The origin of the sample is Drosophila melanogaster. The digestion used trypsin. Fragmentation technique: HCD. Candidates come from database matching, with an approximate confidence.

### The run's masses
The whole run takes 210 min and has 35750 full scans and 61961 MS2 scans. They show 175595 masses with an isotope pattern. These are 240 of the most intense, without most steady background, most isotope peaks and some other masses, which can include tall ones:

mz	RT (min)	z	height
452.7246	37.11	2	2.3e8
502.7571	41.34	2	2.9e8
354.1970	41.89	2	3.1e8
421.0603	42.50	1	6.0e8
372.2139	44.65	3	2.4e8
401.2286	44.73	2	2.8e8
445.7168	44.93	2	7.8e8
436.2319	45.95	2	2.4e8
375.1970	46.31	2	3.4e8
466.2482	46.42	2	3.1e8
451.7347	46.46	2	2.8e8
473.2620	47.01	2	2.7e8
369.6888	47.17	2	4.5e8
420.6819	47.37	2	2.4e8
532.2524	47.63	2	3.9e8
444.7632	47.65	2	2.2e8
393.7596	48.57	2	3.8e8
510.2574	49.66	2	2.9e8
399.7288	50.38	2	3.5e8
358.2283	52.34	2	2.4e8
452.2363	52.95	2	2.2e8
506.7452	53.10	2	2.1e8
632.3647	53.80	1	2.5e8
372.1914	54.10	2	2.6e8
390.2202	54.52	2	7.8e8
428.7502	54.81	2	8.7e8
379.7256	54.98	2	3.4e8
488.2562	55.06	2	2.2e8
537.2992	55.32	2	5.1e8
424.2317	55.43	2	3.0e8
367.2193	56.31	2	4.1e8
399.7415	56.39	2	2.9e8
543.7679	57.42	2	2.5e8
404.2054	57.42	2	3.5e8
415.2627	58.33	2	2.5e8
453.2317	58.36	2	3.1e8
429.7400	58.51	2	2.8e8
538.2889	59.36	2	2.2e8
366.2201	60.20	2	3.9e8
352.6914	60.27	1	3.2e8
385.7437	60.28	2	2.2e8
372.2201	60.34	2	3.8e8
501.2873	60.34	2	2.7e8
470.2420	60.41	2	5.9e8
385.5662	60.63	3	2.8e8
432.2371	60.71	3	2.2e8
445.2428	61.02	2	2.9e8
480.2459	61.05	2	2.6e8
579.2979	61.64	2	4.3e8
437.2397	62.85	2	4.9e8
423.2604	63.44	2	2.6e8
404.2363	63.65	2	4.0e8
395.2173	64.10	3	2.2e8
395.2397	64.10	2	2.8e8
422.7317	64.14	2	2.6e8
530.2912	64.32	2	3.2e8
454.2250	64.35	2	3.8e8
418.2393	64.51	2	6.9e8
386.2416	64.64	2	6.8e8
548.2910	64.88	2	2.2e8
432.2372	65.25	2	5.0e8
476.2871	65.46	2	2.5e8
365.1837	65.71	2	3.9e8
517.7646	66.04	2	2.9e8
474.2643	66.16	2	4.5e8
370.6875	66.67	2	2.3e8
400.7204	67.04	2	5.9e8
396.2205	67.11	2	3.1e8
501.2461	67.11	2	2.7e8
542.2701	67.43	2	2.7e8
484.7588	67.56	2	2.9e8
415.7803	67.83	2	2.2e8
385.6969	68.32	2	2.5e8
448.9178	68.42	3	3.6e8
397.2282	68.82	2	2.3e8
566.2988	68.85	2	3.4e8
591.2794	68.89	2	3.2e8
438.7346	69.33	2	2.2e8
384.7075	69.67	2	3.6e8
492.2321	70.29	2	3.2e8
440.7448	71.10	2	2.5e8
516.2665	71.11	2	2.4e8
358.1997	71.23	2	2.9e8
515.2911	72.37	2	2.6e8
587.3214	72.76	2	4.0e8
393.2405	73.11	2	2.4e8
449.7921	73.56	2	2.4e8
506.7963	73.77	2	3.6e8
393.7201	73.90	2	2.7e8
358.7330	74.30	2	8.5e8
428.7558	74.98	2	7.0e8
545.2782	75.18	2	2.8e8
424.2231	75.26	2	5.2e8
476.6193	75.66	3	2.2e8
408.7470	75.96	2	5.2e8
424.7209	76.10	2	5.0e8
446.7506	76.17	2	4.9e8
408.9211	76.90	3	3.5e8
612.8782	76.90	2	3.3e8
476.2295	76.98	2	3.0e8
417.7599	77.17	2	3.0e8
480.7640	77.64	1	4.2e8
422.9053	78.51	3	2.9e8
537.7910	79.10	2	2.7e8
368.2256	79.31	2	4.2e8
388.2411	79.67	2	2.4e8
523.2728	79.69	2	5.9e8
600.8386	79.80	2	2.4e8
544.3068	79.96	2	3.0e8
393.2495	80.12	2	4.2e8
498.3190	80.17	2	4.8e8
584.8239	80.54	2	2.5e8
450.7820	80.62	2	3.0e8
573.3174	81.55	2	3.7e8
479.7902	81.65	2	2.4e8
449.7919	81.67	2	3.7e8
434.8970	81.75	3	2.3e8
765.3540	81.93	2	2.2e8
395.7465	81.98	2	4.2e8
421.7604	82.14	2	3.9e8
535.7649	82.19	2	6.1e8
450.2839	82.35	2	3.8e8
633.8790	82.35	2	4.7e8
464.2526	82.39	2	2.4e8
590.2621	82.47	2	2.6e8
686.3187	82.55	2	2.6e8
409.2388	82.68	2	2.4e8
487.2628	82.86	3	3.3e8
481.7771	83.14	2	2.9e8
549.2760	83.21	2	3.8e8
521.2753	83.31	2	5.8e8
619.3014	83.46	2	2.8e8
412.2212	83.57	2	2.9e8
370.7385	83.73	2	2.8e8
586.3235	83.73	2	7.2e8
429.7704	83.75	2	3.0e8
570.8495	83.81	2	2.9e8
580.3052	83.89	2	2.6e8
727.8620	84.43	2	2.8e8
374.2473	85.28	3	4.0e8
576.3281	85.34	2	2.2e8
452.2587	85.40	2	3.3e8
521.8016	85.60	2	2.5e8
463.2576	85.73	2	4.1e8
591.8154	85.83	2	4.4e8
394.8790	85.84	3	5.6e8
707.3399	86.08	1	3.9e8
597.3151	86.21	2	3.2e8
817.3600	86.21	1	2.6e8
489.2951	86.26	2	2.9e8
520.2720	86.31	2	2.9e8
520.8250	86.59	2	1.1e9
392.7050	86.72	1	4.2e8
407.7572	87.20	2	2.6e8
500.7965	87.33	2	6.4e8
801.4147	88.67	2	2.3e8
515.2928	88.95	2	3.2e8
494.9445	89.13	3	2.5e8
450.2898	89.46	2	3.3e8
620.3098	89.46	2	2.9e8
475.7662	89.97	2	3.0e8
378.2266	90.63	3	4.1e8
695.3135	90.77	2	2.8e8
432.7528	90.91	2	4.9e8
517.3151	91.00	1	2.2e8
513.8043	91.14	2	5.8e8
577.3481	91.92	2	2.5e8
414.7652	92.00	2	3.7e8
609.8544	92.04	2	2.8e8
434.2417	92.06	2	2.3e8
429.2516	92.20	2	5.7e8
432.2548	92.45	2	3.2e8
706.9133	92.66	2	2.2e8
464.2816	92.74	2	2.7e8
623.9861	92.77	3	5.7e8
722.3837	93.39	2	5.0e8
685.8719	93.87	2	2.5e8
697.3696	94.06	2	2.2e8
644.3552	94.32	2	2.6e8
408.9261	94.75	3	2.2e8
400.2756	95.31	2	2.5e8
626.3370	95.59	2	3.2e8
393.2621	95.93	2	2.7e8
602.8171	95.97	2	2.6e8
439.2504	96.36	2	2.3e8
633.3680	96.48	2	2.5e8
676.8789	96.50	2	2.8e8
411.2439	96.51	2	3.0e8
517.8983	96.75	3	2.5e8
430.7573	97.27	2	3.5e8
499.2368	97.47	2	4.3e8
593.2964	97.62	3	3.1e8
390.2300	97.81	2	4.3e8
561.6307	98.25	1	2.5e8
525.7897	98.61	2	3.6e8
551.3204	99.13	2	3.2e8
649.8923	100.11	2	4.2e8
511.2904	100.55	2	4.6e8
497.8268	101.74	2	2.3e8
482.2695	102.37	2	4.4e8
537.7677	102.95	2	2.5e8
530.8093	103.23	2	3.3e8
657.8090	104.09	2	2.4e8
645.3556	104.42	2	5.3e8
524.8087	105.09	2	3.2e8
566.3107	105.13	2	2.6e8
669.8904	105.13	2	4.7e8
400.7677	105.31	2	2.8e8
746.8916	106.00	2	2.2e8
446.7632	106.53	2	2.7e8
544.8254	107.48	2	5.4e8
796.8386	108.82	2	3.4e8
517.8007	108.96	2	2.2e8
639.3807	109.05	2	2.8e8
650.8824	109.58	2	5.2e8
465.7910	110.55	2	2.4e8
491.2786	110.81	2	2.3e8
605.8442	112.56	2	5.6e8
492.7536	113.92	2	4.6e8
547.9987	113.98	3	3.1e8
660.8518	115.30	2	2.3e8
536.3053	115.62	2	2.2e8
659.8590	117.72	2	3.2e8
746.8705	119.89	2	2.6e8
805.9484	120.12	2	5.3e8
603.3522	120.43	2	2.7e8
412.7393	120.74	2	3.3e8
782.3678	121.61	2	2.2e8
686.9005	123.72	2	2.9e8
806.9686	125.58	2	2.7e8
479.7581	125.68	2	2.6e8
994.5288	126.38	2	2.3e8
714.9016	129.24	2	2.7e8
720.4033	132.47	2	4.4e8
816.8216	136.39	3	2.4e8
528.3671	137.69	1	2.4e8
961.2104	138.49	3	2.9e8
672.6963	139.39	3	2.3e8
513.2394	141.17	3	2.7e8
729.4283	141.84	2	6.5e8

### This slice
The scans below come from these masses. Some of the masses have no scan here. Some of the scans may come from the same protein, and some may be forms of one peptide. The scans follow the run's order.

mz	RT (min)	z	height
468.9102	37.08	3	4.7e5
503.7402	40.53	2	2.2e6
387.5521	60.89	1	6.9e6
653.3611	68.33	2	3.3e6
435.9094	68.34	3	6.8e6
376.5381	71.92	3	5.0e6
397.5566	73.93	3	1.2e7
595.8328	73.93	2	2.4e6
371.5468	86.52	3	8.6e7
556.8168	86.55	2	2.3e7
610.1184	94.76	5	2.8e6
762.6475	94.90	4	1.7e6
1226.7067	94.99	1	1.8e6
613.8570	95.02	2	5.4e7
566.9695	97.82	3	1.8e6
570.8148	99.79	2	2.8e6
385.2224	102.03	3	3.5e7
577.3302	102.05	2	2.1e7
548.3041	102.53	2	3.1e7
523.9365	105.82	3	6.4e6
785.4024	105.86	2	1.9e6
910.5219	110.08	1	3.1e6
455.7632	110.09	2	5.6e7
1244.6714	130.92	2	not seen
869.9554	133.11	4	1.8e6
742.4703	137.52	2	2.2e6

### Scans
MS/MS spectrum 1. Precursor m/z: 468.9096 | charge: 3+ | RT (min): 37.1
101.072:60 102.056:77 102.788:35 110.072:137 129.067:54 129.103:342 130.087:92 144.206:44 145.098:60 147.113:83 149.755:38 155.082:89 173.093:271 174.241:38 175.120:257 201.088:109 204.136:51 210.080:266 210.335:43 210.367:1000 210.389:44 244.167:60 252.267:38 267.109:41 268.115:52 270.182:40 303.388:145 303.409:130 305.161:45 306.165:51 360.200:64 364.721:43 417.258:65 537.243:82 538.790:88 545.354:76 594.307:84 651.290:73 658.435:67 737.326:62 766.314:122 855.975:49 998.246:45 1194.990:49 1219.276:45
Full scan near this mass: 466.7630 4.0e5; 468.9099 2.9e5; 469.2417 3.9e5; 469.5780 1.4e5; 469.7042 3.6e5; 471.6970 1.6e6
Peak identities:
m/z 175.120: y1
m/z 417.258: y3
m/z 545.354: y4
m/z 658.435: y5
m/z 538.790: y9^2+
m/z 201.088: b2
m/z 594.307: y10-17^2+
m/z 173.093: a2
m/z 101.072: Imm-Q
m/z 102.056: Imm-E
Plausible peptides:
1) AEQSTDDLKNKR, very strong

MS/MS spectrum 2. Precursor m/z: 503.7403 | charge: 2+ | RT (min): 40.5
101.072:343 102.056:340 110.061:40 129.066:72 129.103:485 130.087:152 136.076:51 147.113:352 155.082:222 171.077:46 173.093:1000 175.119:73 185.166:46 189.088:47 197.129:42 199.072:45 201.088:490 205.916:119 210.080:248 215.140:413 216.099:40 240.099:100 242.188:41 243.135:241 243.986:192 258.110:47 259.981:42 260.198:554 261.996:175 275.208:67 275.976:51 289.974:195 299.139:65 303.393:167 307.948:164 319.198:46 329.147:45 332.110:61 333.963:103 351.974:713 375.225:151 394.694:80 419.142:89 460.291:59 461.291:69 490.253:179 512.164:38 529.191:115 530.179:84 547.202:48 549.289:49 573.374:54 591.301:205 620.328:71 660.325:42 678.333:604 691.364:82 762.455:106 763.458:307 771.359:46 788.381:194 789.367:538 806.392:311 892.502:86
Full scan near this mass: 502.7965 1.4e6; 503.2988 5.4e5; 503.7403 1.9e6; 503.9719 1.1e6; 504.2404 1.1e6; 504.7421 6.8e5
Relative to scan 1, this peptide measures about 398.24 Da lighter. Recurring here: scan 1's b2. Moved by the same mass: that scan's y4 to 147.113 (y1 here), y5 to 260.198 (y2 here).
Peak identities:
m/z 147.113: y1
m/z 260.198: y2
m/z 375.225: y3
m/z 490.253: y4
m/z 591.301: y5
m/z 678.333: y6
m/z 806.392: y7
m/z 201.088: b2
m/z 329.147: b3
m/z 129.103: y1-18
m/z 130.087: y1-17
m/z 242.188: y2-18
m/z 660.325: y6-18
m/z 788.381: y7-18
m/z 789.367: y7-17
m/z 394.694: y7-18^2+
m/z 173.093: a2
m/z 171.077: int. ST-18
m/z 189.088: int. ST
m/z 216.099: int. QS
m/z 240.099: int. EQ-18
m/z 258.110: int. EQ
m/z 332.110: int. TDD
m/z 419.142: int. STDD
m/z 101.072: Imm-Q
m/z 102.056: Imm-E
Plausible peptides:
1) AEQSTDDLK, very strong

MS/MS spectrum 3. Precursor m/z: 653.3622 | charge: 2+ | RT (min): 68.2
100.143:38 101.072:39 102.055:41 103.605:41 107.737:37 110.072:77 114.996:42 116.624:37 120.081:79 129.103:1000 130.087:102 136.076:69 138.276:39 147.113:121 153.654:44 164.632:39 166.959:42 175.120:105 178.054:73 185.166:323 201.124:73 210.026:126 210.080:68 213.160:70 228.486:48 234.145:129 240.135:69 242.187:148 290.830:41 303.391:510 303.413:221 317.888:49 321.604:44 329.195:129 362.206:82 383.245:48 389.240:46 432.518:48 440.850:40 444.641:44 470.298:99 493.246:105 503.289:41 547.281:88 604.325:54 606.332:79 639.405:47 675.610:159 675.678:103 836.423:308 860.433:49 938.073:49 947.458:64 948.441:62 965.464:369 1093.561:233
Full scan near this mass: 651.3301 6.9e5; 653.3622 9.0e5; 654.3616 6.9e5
Peak identities:
m/z 147.113: y1
m/z 234.145: y2
m/z 362.206: y3
m/z 493.246: y4
m/z 606.332: y5
m/z 836.423: y7
m/z 965.464: y8
m/z 1093.561: y9
m/z 547.281: y9^2+
m/z 213.160: b2
m/z 470.298: b4
m/z 129.103: y1-18
m/z 130.087: y1-17
m/z 947.458: y8-18
m/z 948.441: y8-17
m/z 185.166: a2
m/z 101.072: Imm-Q
m/z 102.055: Imm-E
Plausible peptides:
1) VLKETELMQSK, very strong

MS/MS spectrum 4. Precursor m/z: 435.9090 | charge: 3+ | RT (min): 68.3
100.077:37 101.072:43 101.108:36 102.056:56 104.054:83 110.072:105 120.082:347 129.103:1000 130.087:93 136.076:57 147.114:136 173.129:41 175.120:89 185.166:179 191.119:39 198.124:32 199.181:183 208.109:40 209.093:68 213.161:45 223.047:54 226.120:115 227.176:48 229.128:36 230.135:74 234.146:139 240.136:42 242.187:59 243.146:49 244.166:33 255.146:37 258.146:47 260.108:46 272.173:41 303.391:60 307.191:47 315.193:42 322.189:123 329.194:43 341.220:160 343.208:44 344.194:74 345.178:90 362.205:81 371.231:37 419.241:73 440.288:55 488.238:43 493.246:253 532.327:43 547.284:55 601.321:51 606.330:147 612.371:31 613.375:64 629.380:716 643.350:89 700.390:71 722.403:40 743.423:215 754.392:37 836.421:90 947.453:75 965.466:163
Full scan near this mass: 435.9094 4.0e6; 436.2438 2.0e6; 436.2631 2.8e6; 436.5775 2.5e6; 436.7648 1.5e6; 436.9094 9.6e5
The same neutral mass as scan 3, in a different charge state and at about the same time. The peaks in common include that scan's y1, y2, y3, y4, y5, y7, y8 and y9^2+.
Peak identities:
m/z 147.114: y1
m/z 234.146: y2
m/z 362.205: y3
m/z 493.246: y4
m/z 606.330: y5
m/z 836.421: y7
m/z 965.466: y8
m/z 547.284: y9^2+
m/z 213.161: b2
m/z 700.390: b6
m/z 129.103: y1-18
m/z 130.087: y1-17
m/z 344.194: y3-18
m/z 345.178: y3-17
m/z 947.453: y8-18
m/z 185.166: a2
m/z 371.231: int. LKE
m/z 488.238: int. KETE
m/z 101.072: Imm-Q
m/z 101.108: Imm-K
m/z 102.056: Imm-E
m/z 104.054: Imm-M
Plausible peptides:
1) VLKETELMQSK, very strong

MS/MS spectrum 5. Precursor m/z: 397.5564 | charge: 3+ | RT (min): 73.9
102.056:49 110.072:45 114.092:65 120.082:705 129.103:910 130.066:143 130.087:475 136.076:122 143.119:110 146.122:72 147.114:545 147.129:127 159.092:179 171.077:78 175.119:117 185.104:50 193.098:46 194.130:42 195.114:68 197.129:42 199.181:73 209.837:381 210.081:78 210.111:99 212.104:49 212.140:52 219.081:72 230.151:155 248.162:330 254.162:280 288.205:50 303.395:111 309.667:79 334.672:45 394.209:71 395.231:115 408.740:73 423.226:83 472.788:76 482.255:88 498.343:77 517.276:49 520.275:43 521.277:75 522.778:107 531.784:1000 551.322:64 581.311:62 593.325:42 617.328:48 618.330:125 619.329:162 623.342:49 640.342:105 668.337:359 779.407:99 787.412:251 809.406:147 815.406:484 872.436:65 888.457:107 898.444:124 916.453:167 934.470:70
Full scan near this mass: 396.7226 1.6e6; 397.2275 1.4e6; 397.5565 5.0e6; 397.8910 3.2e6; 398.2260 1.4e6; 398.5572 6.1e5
Peak identities:
m/z 147.114: y1
m/z 248.162: y2
m/z 395.231: y3
m/z 581.311: y4
m/z 809.406: y6
m/z 531.784: y8^2+
m/z 522.778: b8^2+
m/z 129.103: y1-18
m/z 130.087: y1-17
m/z 230.151: y2-18
m/z 593.325: b5-17
m/z 779.407: b6-17
m/z 482.255: int. PRPM
m/z 668.337: int. PRPMW
m/z 815.406: int. PRPMWF
m/z 120.082: Imm-F
m/z 159.092: Imm-W
Plausible peptides:
1) KPRPMWFTK, very strong

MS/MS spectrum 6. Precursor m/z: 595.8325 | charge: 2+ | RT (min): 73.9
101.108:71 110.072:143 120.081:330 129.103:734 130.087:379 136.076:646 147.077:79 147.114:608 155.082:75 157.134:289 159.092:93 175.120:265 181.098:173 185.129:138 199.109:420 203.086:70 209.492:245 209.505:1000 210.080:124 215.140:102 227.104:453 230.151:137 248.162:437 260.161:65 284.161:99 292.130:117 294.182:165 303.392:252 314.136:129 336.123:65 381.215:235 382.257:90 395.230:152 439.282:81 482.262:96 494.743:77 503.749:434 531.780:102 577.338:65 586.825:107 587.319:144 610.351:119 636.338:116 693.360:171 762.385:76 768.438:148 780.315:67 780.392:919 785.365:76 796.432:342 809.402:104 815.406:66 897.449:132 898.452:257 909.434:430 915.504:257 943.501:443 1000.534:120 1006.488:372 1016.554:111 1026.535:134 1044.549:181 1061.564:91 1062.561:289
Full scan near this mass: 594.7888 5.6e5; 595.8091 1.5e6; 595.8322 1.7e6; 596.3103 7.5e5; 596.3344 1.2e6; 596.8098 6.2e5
Same neutral mass as scan 5, at another charge and at about the same time. Shared peaks include that scan's y1, y2, y3, y6 and y8^2+.
Peak identities:
m/z 147.114: y1
m/z 248.162: y2
m/z 395.230: y3
m/z 809.402: y6
m/z 1062.561: y8
m/z 531.780: y8^2+
m/z 382.257: b3
m/z 610.351: b5
m/z 796.432: b6
m/z 943.501: b7
m/z 1044.549: b8
m/z 129.103: y1-18
m/z 130.087: y1-17
m/z 230.151: y2-18
m/z 1026.535: b8-18
m/z 101.108: a1
m/z 768.438: a6
m/z 915.504: a7
m/z 1016.554: a8
m/z 586.825: precursor-18^2+
m/z 587.319: precursor-17^2+
m/z 815.406: int. PRPMWF
m/z 120.081: Imm-F
m/z 159.092: Imm-W
Plausible peptides:
1) KPRPMWFTK, very strong

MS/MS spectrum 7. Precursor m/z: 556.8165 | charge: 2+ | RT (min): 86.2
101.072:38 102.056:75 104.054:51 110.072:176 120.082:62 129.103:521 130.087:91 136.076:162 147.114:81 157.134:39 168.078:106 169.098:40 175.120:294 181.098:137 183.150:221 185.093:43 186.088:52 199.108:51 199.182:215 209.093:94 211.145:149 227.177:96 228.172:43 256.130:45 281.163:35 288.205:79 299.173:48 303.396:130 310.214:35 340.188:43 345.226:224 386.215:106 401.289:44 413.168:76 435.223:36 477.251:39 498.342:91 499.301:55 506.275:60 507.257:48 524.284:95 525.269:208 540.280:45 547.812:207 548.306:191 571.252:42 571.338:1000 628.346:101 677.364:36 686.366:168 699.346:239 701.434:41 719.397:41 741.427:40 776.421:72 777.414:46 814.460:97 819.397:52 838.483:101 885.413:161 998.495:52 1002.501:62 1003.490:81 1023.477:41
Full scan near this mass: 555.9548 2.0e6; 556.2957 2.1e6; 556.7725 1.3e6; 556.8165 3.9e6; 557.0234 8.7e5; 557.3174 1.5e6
Peak identities:
m/z 175.120: y1
m/z 288.205: y2
m/z 571.338: y4
m/z 686.366: y5
m/z 814.460: y6
m/z 186.088: b2
m/z 299.173: b3
m/z 168.078: b2-18
m/z 281.163: b3-18
m/z 524.284: b5-18
m/z 525.269: b5-17
m/z 101.072: a1
m/z 547.812: precursor-18^2+
m/z 548.306: precursor-17^2+
Plausible peptides:
1) QGLKDPWLR, very strong

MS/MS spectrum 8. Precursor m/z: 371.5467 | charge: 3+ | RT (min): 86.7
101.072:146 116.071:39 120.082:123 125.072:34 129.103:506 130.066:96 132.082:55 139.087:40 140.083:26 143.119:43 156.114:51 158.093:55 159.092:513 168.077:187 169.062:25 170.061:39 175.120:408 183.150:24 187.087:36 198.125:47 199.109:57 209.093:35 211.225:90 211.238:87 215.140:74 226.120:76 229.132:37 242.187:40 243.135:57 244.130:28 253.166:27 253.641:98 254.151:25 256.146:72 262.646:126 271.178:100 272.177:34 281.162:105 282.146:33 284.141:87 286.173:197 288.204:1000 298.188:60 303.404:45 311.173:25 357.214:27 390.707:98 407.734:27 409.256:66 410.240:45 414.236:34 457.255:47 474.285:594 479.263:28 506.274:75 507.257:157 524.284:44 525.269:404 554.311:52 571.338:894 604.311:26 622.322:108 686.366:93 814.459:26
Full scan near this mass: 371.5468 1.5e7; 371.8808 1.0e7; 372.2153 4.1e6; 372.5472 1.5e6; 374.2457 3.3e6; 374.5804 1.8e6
The same neutral mass as scan 7, at another charge and at about the same time. Shared peaks include scan 7's y1, y2, y4, y5 and y6.
Peak identities:
m/z 175.120: y1
m/z 288.204: y2
m/z 474.285: y3
m/z 571.338: y4
m/z 286.173: y4^2+
m/z 686.366: y5
m/z 814.459: y6
m/z 407.734: y6^2+
m/z 457.255: y3-17
m/z 229.132: y3-17^2+
m/z 554.311: y4-17
m/z 168.077: b2-18
m/z 169.062: b2-17
m/z 281.162: b3-18
m/z 282.146: b3-17
m/z 409.256: b4-18
m/z 410.240: b4-17
m/z 524.284: b5-18
m/z 525.269: b5-17
m/z 262.646: b5-18^2+
m/z 622.322: b6-17
m/z 311.173: b6-18^2+
m/z 101.072: a1
m/z 158.093: a2
m/z 271.178: a3
m/z 242.187: int. LK
m/z 244.130: int. KD
m/z 256.146: int. PW-28
m/z 284.141: int. PW
m/z 357.214: int. LKD
m/z 414.236: int. GLKD
m/z 159.092: Imm-W
Plausible peptides:
1) QGLKDPWLR, very strong

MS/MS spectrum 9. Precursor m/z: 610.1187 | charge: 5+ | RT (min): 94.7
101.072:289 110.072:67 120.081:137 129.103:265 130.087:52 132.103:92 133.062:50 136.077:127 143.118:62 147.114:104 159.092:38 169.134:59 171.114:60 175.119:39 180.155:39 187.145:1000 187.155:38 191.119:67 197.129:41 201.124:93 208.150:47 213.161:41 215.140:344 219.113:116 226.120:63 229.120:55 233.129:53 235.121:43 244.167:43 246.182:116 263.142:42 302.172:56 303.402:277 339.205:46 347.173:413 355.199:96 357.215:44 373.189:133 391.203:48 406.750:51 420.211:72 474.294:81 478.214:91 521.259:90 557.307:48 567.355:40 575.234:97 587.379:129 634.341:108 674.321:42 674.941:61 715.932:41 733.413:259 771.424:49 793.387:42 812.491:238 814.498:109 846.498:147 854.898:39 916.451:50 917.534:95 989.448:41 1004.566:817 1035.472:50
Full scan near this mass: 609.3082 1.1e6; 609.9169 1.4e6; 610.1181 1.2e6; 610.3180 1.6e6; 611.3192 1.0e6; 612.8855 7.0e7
Peak identities:
m/z 147.114: y1
m/z 246.182: y2
m/z 474.294: y4
m/z 587.379: y5
m/z 812.491: y7
m/z 406.750: y7^2+
m/z 575.234: b6
m/z 1035.472: b10
m/z 129.103: y1-18
m/z 130.087: y1-17
m/z 357.215: y3-18
m/z 101.072: Imm-Q
m/z 110.072: Imm-H
m/z 136.077: Imm-Y
Plausible peptides:
1) GGHHGEPYTVPHASTYKVESVPQLVEVK isolated at M+1, strong

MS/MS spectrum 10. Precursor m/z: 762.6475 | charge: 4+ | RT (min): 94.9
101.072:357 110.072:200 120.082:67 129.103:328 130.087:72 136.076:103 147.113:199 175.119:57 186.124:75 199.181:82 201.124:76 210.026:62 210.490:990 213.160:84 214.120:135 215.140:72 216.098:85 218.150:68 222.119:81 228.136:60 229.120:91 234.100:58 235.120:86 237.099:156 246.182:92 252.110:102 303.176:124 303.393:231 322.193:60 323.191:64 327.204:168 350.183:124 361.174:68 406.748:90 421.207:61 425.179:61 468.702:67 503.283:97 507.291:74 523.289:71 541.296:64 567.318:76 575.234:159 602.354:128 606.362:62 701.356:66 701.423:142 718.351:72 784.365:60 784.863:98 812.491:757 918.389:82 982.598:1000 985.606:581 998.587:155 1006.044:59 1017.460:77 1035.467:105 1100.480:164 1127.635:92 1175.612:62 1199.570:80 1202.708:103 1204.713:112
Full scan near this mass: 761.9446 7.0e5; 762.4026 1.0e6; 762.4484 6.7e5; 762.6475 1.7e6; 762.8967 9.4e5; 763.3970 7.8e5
Peak identities:
m/z 147.113: y1
m/z 246.182: y2
m/z 812.491: y7
m/z 406.748: y7^2+
m/z 998.587: y9
m/z 1127.635: y10
m/z 1006.044: y18^2+
m/z 252.110: b3
m/z 575.234: b6
m/z 468.702: b9^2+
m/z 1035.467: b10
m/z 129.103: y1-18
m/z 130.087: y1-17
m/z 234.100: b3-18
m/z 918.389: b9-18
m/z 1017.460: b10-18
m/z 567.318: int. PQLVE
m/z 101.072: Imm-Q
m/z 110.072: Imm-H
m/z 136.076: Imm-Y
Plausible peptides:
1) GGHHGEPYTVPHASTYKVESVPQLVEVK isolated at M+2, strong

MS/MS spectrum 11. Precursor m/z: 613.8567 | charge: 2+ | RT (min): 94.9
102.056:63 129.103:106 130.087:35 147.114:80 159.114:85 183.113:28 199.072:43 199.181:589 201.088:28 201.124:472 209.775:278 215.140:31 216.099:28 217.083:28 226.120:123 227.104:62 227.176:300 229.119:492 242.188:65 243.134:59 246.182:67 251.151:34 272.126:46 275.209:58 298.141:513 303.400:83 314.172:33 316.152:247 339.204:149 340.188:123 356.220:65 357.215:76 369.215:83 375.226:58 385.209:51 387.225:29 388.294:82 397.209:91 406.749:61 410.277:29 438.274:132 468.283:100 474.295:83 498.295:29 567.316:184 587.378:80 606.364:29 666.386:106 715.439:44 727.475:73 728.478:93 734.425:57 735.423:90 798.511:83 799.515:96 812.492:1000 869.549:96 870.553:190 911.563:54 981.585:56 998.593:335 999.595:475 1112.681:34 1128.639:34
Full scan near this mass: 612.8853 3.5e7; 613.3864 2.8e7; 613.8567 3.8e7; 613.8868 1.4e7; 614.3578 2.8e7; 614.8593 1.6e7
Peak identities:
m/z 147.114: y1
m/z 246.182: y2
m/z 375.226: y3
m/z 474.295: y4
m/z 587.378: y5
m/z 715.439: y6
m/z 812.492: y7
m/z 406.749: y7^2+
m/z 911.563: y8
m/z 998.593: y9
m/z 229.119: b2
m/z 316.152: b3
m/z 129.103: y1-18
m/z 130.087: y1-17
m/z 357.215: y3-18
m/z 298.141: b3-18
m/z 397.209: b4-18
m/z 201.124: a2
m/z 199.072: int. ES-18
m/z 217.083: int. ES
m/z 226.120: int. PQ
m/z 339.204: int. PQL
m/z 438.274: int. VPQL
m/z 567.316: int. PQLVE
m/z 666.386: int. PQLVEV
m/z 102.056: Imm-E
Plausible peptides:
1) VESVPQLVEVK, very strong
Further peaks fit a co-eluting peptide: LLEAAIPELKK (2+), giving b2 227.176, y2 275.209, b3 356.220, y3 388.294, b5 498.295, y6 727.475, y7 798.511, y8 869.549

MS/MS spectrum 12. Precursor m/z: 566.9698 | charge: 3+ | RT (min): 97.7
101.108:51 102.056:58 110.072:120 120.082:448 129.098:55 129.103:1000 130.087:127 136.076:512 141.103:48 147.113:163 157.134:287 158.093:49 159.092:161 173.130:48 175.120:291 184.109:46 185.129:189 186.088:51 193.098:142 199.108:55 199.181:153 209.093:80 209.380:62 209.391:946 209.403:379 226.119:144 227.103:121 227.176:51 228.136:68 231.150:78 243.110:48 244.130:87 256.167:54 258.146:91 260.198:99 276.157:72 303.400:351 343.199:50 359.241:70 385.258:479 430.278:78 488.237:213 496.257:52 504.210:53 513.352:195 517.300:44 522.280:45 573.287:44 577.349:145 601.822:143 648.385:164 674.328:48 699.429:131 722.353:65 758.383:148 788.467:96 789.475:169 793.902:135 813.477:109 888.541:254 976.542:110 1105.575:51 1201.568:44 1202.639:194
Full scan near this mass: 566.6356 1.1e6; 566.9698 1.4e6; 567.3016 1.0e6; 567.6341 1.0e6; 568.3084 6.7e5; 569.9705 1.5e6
Peak identities:
m/z 175.120: y1
m/z 385.258: y3
m/z 513.352: y4
m/z 699.429: y5
m/z 813.477: y6
m/z 976.542: y7
m/z 1105.575: y8
m/z 1202.639: y9
m/z 601.822: y9^2+
m/z 496.257: b4
m/z 722.353: b6
m/z 158.093: y1-17
m/z 101.108: a1
m/z 504.210: int. PEYN
m/z 102.056: Imm-E
m/z 120.082: Imm-F
m/z 136.076: Imm-Y
m/z 159.092: Imm-W
Plausible peptides:
1) KFGYPEYNWKPLR isolated at M+1, very strong

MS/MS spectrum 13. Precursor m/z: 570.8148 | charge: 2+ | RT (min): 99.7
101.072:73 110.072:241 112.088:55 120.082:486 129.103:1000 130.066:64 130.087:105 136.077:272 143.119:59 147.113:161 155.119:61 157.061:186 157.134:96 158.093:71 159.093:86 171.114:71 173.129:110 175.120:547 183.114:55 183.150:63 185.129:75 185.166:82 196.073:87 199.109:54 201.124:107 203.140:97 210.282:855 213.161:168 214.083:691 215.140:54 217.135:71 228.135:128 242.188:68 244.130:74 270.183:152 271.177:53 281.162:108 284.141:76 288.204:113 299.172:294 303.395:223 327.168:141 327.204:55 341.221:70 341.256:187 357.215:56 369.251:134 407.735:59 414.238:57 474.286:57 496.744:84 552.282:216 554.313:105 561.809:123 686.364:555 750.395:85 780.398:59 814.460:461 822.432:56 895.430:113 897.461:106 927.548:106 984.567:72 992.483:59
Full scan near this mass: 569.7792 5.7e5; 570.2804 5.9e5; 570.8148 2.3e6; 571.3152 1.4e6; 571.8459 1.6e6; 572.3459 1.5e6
Relative to scan 7, the neutral mass is about 28.00 Da heavier. Recurring here: scan 7's y1, y2, y5 and y6. Moved by the same mass: scan 7's b2 to 214.083, b3 to 327.168.
Peak identities:
m/z 175.120: y1
m/z 288.204: y2
m/z 474.286: y3
m/z 686.364: y5
m/z 814.460: y6
m/z 407.735: y6^2+
m/z 927.548: y7
m/z 984.567: y8
m/z 157.061: b1
m/z 214.083: b2
m/z 327.168: b3
m/z 228.135: b4^2+
m/z 158.093: y1-17
m/z 271.177: y2-17
m/z 554.313: y4-17
m/z 196.073: b2-18
m/z 552.282: b5-18
m/z 299.172: a3
m/z 561.809: precursor-18^2+
m/z 357.215: int. LKD
m/z 414.238: int. GLKD
m/z 101.072: Imm-Q
m/z 112.088: Imm-R-17
m/z 159.093: Imm-W
Plausible peptides:
1) (fo)-QGLKDPWLR, strong

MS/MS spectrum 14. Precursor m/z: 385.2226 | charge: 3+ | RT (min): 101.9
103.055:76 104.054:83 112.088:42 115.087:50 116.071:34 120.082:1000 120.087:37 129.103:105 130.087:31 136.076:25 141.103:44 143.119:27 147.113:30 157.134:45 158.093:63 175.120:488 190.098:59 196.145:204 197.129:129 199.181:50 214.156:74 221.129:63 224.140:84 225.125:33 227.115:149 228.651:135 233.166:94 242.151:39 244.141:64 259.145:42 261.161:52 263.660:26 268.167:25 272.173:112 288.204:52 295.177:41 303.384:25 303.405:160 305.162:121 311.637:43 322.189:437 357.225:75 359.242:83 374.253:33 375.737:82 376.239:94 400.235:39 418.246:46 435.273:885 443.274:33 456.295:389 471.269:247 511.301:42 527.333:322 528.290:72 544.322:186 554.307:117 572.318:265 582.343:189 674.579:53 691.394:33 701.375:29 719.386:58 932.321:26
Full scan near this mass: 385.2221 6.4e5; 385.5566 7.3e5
Peak identities:
m/z 175.120: y1
m/z 322.189: y2
m/z 435.273: y3
m/z 582.343: y4
m/z 244.141: b2
m/z 357.225: b3
m/z 471.269: b4
m/z 572.318: b5
m/z 719.386: b6
m/z 158.093: y1-17
m/z 305.162: y2-17
m/z 418.246: y3-17
m/z 227.115: b2-17
m/z 554.307: b5-18
m/z 701.375: b6-18
m/z 443.274: a4
m/z 544.322: a5
m/z 691.394: a6
m/z 233.166: int. FL-28
m/z 261.161: int. FL
m/z 112.088: Imm-R-17
m/z 120.082: Imm-F
Plausible peptides:
1) SRLNTFLFR, very strong

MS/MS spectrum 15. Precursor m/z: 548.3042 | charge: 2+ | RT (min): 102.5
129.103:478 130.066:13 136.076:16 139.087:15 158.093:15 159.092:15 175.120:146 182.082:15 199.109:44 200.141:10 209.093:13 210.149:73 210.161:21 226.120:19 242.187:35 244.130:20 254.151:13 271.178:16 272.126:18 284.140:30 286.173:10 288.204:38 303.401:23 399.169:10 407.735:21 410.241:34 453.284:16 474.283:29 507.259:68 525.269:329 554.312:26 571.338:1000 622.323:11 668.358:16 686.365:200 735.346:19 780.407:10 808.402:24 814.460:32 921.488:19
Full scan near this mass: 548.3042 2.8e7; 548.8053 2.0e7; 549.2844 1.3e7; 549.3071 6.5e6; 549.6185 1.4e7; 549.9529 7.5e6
Compared with scan 8, the neutral mass is about 17.02 Da lighter. The peaks in common include that scan's y1, y2, y3, y4, y4^2+, y5, y6 and y6^2+.
Peak identities:
m/z 175.120: y1
m/z 288.204: y2
m/z 474.283: y3
m/z 571.338: y4
m/z 286.173: y4^2+
m/z 686.365: y5
m/z 814.460: y6
m/z 407.735: y6^2+
m/z 410.241: b4
m/z 525.269: b5
m/z 622.323: b6
m/z 808.402: b7
m/z 921.488: b8
m/z 158.093: y1-17
m/z 271.178: y2-17
m/z 554.312: y4-17
m/z 668.358: y5-18
m/z 507.259: b5-18
m/z 254.151: a3
m/z 780.407: a7
m/z 242.187: int. LK
m/z 244.130: int. KD
m/z 284.140: int. PW
m/z 399.169: int. DPW
m/z 159.092: Imm-W
Plausible peptides:
1) (pyro)-QGLKDPWLR, very strong

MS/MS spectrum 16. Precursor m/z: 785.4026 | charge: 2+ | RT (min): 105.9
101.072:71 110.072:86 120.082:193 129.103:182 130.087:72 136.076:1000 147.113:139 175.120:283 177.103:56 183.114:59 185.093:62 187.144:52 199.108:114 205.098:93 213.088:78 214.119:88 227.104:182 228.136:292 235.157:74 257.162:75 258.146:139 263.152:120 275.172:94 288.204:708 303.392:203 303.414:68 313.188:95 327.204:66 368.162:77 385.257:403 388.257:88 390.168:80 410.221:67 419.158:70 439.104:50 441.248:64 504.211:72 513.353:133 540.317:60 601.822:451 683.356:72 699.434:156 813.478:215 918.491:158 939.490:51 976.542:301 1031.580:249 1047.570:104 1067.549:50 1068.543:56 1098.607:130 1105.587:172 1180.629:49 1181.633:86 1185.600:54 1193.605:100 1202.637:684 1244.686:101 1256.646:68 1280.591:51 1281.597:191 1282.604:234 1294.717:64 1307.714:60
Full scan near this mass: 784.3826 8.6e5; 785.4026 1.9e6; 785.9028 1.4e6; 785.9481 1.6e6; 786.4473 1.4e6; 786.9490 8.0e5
Peak identities:
m/z 175.120: y1
m/z 288.204: y2
m/z 385.257: y3
m/z 513.353: y4
m/z 699.434: y5
m/z 813.478: y6
m/z 976.542: y7
m/z 1105.587: y8
m/z 1202.637: y9
m/z 601.822: y9^2+
m/z 683.356: y10^2+
m/z 205.098: b2
m/z 368.162: b3
m/z 1282.604: b10
m/z 1185.600: y9-17
m/z 177.103: a2
m/z 199.108: int. PE-28
m/z 227.104: int. PE
m/z 390.168: int. YPE
m/z 504.211: int. PEYN
m/z 120.082: Imm-F
m/z 136.076: Imm-Y
Plausible peptides:
1) FGYPEYNWKPLR, very strong
Further peaks fit a co-eluting peptide: LNVNVISDTQVLQK (2+), giving y1 147.113, b2 228.136, y2 275.172, b3 327.204, y3 388.257, b4 441.248, b5 540.317, y8 918.491, y9 1031.580, y11 1244.686

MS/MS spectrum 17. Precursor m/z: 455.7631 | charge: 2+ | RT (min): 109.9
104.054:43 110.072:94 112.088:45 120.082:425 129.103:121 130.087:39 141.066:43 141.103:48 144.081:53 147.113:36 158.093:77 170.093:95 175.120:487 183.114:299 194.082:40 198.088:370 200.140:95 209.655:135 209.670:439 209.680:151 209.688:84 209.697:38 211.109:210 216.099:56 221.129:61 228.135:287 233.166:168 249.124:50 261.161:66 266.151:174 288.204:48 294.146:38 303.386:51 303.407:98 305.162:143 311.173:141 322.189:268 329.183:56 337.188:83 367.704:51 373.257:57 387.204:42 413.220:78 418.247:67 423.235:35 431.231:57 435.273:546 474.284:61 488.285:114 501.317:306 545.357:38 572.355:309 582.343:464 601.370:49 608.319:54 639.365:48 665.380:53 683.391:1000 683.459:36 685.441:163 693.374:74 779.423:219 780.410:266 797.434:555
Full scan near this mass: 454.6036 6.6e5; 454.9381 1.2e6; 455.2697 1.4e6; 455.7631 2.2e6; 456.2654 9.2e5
Relative to scan 14, this peptide measures about 243.13 Da lighter. Shared peaks include scan 14's y1, y2, y3 and y4. Shifted by that mass: scan 14's b4 to 228.135 (b2 here), b5 to 329.183 (b3 here).
Peak identities:
m/z 175.120: y1
m/z 322.189: y2
m/z 435.273: y3
m/z 582.343: y4
m/z 683.391: y5
m/z 797.434: y6
m/z 228.135: b2
m/z 329.183: b3
m/z 158.093: y1-17
m/z 305.162: y2-17
m/z 418.247: y3-17
m/z 665.380: y5-18
m/z 779.423: y6-18
m/z 780.410: y6-17
m/z 211.109: b2-17
m/z 311.173: b3-18
m/z 200.140: a2
m/z 198.088: int. NT-18
m/z 216.099: int. NT
m/z 221.129: int. TF-28
m/z 233.166: int. FL-28
m/z 249.124: int. TF
m/z 261.161: int. FL
m/z 112.088: Imm-R-17
m/z 120.082: Imm-F
Plausible peptides:
1) LNTFLFR, very strong
Further peaks fit a co-eluting peptide: RLFGVSTLDVVR (3+), giving y3 373.257, b4 474.284, y4 488.285, y5 601.370

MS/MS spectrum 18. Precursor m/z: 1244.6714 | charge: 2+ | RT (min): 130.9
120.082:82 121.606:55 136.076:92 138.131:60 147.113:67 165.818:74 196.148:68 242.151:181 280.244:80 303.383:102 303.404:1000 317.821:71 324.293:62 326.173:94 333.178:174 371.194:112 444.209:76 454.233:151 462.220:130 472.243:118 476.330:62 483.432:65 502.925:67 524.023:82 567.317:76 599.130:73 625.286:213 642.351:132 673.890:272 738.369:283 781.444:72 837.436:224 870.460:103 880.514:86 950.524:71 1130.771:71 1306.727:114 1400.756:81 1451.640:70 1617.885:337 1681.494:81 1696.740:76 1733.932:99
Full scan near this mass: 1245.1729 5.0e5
Peak identities:
m/z 147.113: y1
m/z 333.178: y3
m/z 462.220: y4
m/z 625.286: y5
m/z 738.369: y6
m/z 837.436: y7
m/z 950.524: y8
m/z 1306.727: y11
m/z 1617.885: y14
m/z 242.151: b2
m/z 371.194: b3
m/z 472.243: b4
m/z 642.351: b6
m/z 870.460: b8
m/z 444.209: y4-18
m/z 454.233: b4-18
m/z 567.317: b5-18
m/z 326.173: int. LDP
m/z 136.076: Imm-Y
Plausible peptides:
1) IQETLGLDPVDKEVIVLYEGEK isolated at M+1, very strong

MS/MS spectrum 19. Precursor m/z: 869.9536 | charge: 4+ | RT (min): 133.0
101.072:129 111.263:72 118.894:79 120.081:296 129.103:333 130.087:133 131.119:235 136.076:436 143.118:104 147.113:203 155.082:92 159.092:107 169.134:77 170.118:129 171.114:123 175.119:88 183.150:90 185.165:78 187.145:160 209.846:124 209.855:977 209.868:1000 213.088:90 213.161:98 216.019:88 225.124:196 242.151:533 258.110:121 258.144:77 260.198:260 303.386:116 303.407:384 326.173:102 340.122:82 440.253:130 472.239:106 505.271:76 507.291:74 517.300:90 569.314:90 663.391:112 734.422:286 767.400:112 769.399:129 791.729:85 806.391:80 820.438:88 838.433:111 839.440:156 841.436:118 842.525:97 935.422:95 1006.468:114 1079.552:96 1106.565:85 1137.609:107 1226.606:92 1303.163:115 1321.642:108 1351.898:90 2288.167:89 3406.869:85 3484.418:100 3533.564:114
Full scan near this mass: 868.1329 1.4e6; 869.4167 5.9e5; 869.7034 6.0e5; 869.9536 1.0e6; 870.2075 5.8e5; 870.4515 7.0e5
Peak identities:
m/z 147.113: y1
m/z 260.198: y2
m/z 806.391: y7
m/z 935.422: y8
m/z 1006.468: y9
m/z 1303.163: y23^2+
m/z 242.151: b2
m/z 472.239: b4
m/z 769.399: b14^2+
m/z 129.103: y1-18
m/z 130.087: y1-17
m/z 225.124: b2-17
m/z 326.173: int. LDP
m/z 440.253: int. PVDK
m/z 101.072: Imm-Q
m/z 136.076: Imm-Y
Plausible peptides:
1) IQETLGLDPVDKEVIVLYEGEKAEQSTDDLK isolated at M+2, strong

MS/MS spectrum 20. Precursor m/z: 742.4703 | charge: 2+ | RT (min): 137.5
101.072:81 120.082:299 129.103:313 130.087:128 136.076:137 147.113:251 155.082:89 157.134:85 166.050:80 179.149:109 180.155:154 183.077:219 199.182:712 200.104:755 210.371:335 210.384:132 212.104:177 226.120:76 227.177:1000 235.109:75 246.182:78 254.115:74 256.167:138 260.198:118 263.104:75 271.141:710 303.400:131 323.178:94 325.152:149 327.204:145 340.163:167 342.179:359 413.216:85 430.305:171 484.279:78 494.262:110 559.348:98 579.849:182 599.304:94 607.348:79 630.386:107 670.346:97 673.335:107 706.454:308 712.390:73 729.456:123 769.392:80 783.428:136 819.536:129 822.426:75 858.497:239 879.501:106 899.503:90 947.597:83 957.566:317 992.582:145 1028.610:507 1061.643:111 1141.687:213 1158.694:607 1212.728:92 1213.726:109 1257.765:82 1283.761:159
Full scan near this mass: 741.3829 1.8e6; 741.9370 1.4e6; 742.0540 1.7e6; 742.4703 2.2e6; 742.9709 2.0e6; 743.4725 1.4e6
Peak identities:
m/z 147.113: y1
m/z 260.198: y2
m/z 706.454: y6
m/z 819.536: y7
m/z 947.597: y8
m/z 1061.643: y9
m/z 1158.694: y10
m/z 579.849: y10^2+
m/z 1257.765: y11
m/z 227.177: b2
m/z 129.103: y1-18
m/z 130.087: y1-17
m/z 199.182: a2
m/z 340.163: int. PNQ
m/z 413.216: int. NQIG
m/z 673.335: int. PNQIGY
m/z 101.072: Imm-Q
m/z 136.076: Imm-Y
Plausible peptides:
1) LIVPNQIGYLILK, very strong

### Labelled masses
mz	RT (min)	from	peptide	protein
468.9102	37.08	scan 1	AEQSTDDLKNKR	mRpL32
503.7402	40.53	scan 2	AEQSTDDLK	mRpL32
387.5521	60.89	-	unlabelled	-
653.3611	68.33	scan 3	VLKETELMQSK	mRpL32
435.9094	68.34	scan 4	VLKETELMQSK	mRpL32
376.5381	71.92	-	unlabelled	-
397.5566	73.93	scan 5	KPRPMWFTK	mRpL32
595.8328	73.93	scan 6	KPRPMWFTK	mRpL32
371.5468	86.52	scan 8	QGLKDPWLR	ND-B12
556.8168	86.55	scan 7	QGLKDPWLR	ND-B12
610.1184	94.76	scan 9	GGHHGEPYTVPHASTYKVESVPQLVEVK isolated at M+1	ND-B12
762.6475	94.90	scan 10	GGHHGEPYTVPHASTYKVESVPQLVEVK isolated at M+2	ND-B12
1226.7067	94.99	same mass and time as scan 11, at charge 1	VESVPQLVEVK	ND-B12
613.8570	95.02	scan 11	VESVPQLVEVK	ND-B12
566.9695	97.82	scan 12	KFGYPEYNWKPLR isolated at M+1	mRpL32
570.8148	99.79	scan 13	(fo)-QGLKDPWLR	ND-B12
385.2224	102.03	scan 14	SRLNTFLFR	ND-B12
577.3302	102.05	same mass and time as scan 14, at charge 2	SRLNTFLFR	ND-B12
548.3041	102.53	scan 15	(pyro)-QGLKDPWLR	ND-B12
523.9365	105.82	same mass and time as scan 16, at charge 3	FGYPEYNWKPLR	mRpL32
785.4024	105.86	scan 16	FGYPEYNWKPLR	mRpL32
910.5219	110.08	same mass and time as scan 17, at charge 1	LNTFLFR	ND-B12
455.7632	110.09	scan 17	LNTFLFR	ND-B12
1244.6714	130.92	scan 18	IQETLGLDPVDKEVIVLYEGEK isolated at M+1	mRpL32
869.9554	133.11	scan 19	IQETLGLDPVDKEVIVLYEGEKAEQSTDDLK isolated at M+2	mRpL32
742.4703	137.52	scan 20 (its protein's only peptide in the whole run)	LIVPNQIGYLILK	Lamtor4 (rests on one peptide)

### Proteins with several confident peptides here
- Scans 1, 2, 3, 4, 5, 6, 12, 16, 18 and 19: 8 peptides of Large ribosomal subunit protein bL32m (mRpL32, Q9V9Z1). These scans cover residues 75-87, 115-159 and 165-173 of its 195 residues.
- Scans 7, 8, 9, 10, 11, 13, 14, 15 and 17: 5 peptides of NADH dehydrogenase [ubiquinone] 1 beta subcomplex subunit 3 (ND-B12, Q9W2E8). These scans cover residues 2-29, 35-43 and 59-67 of its 110 residues.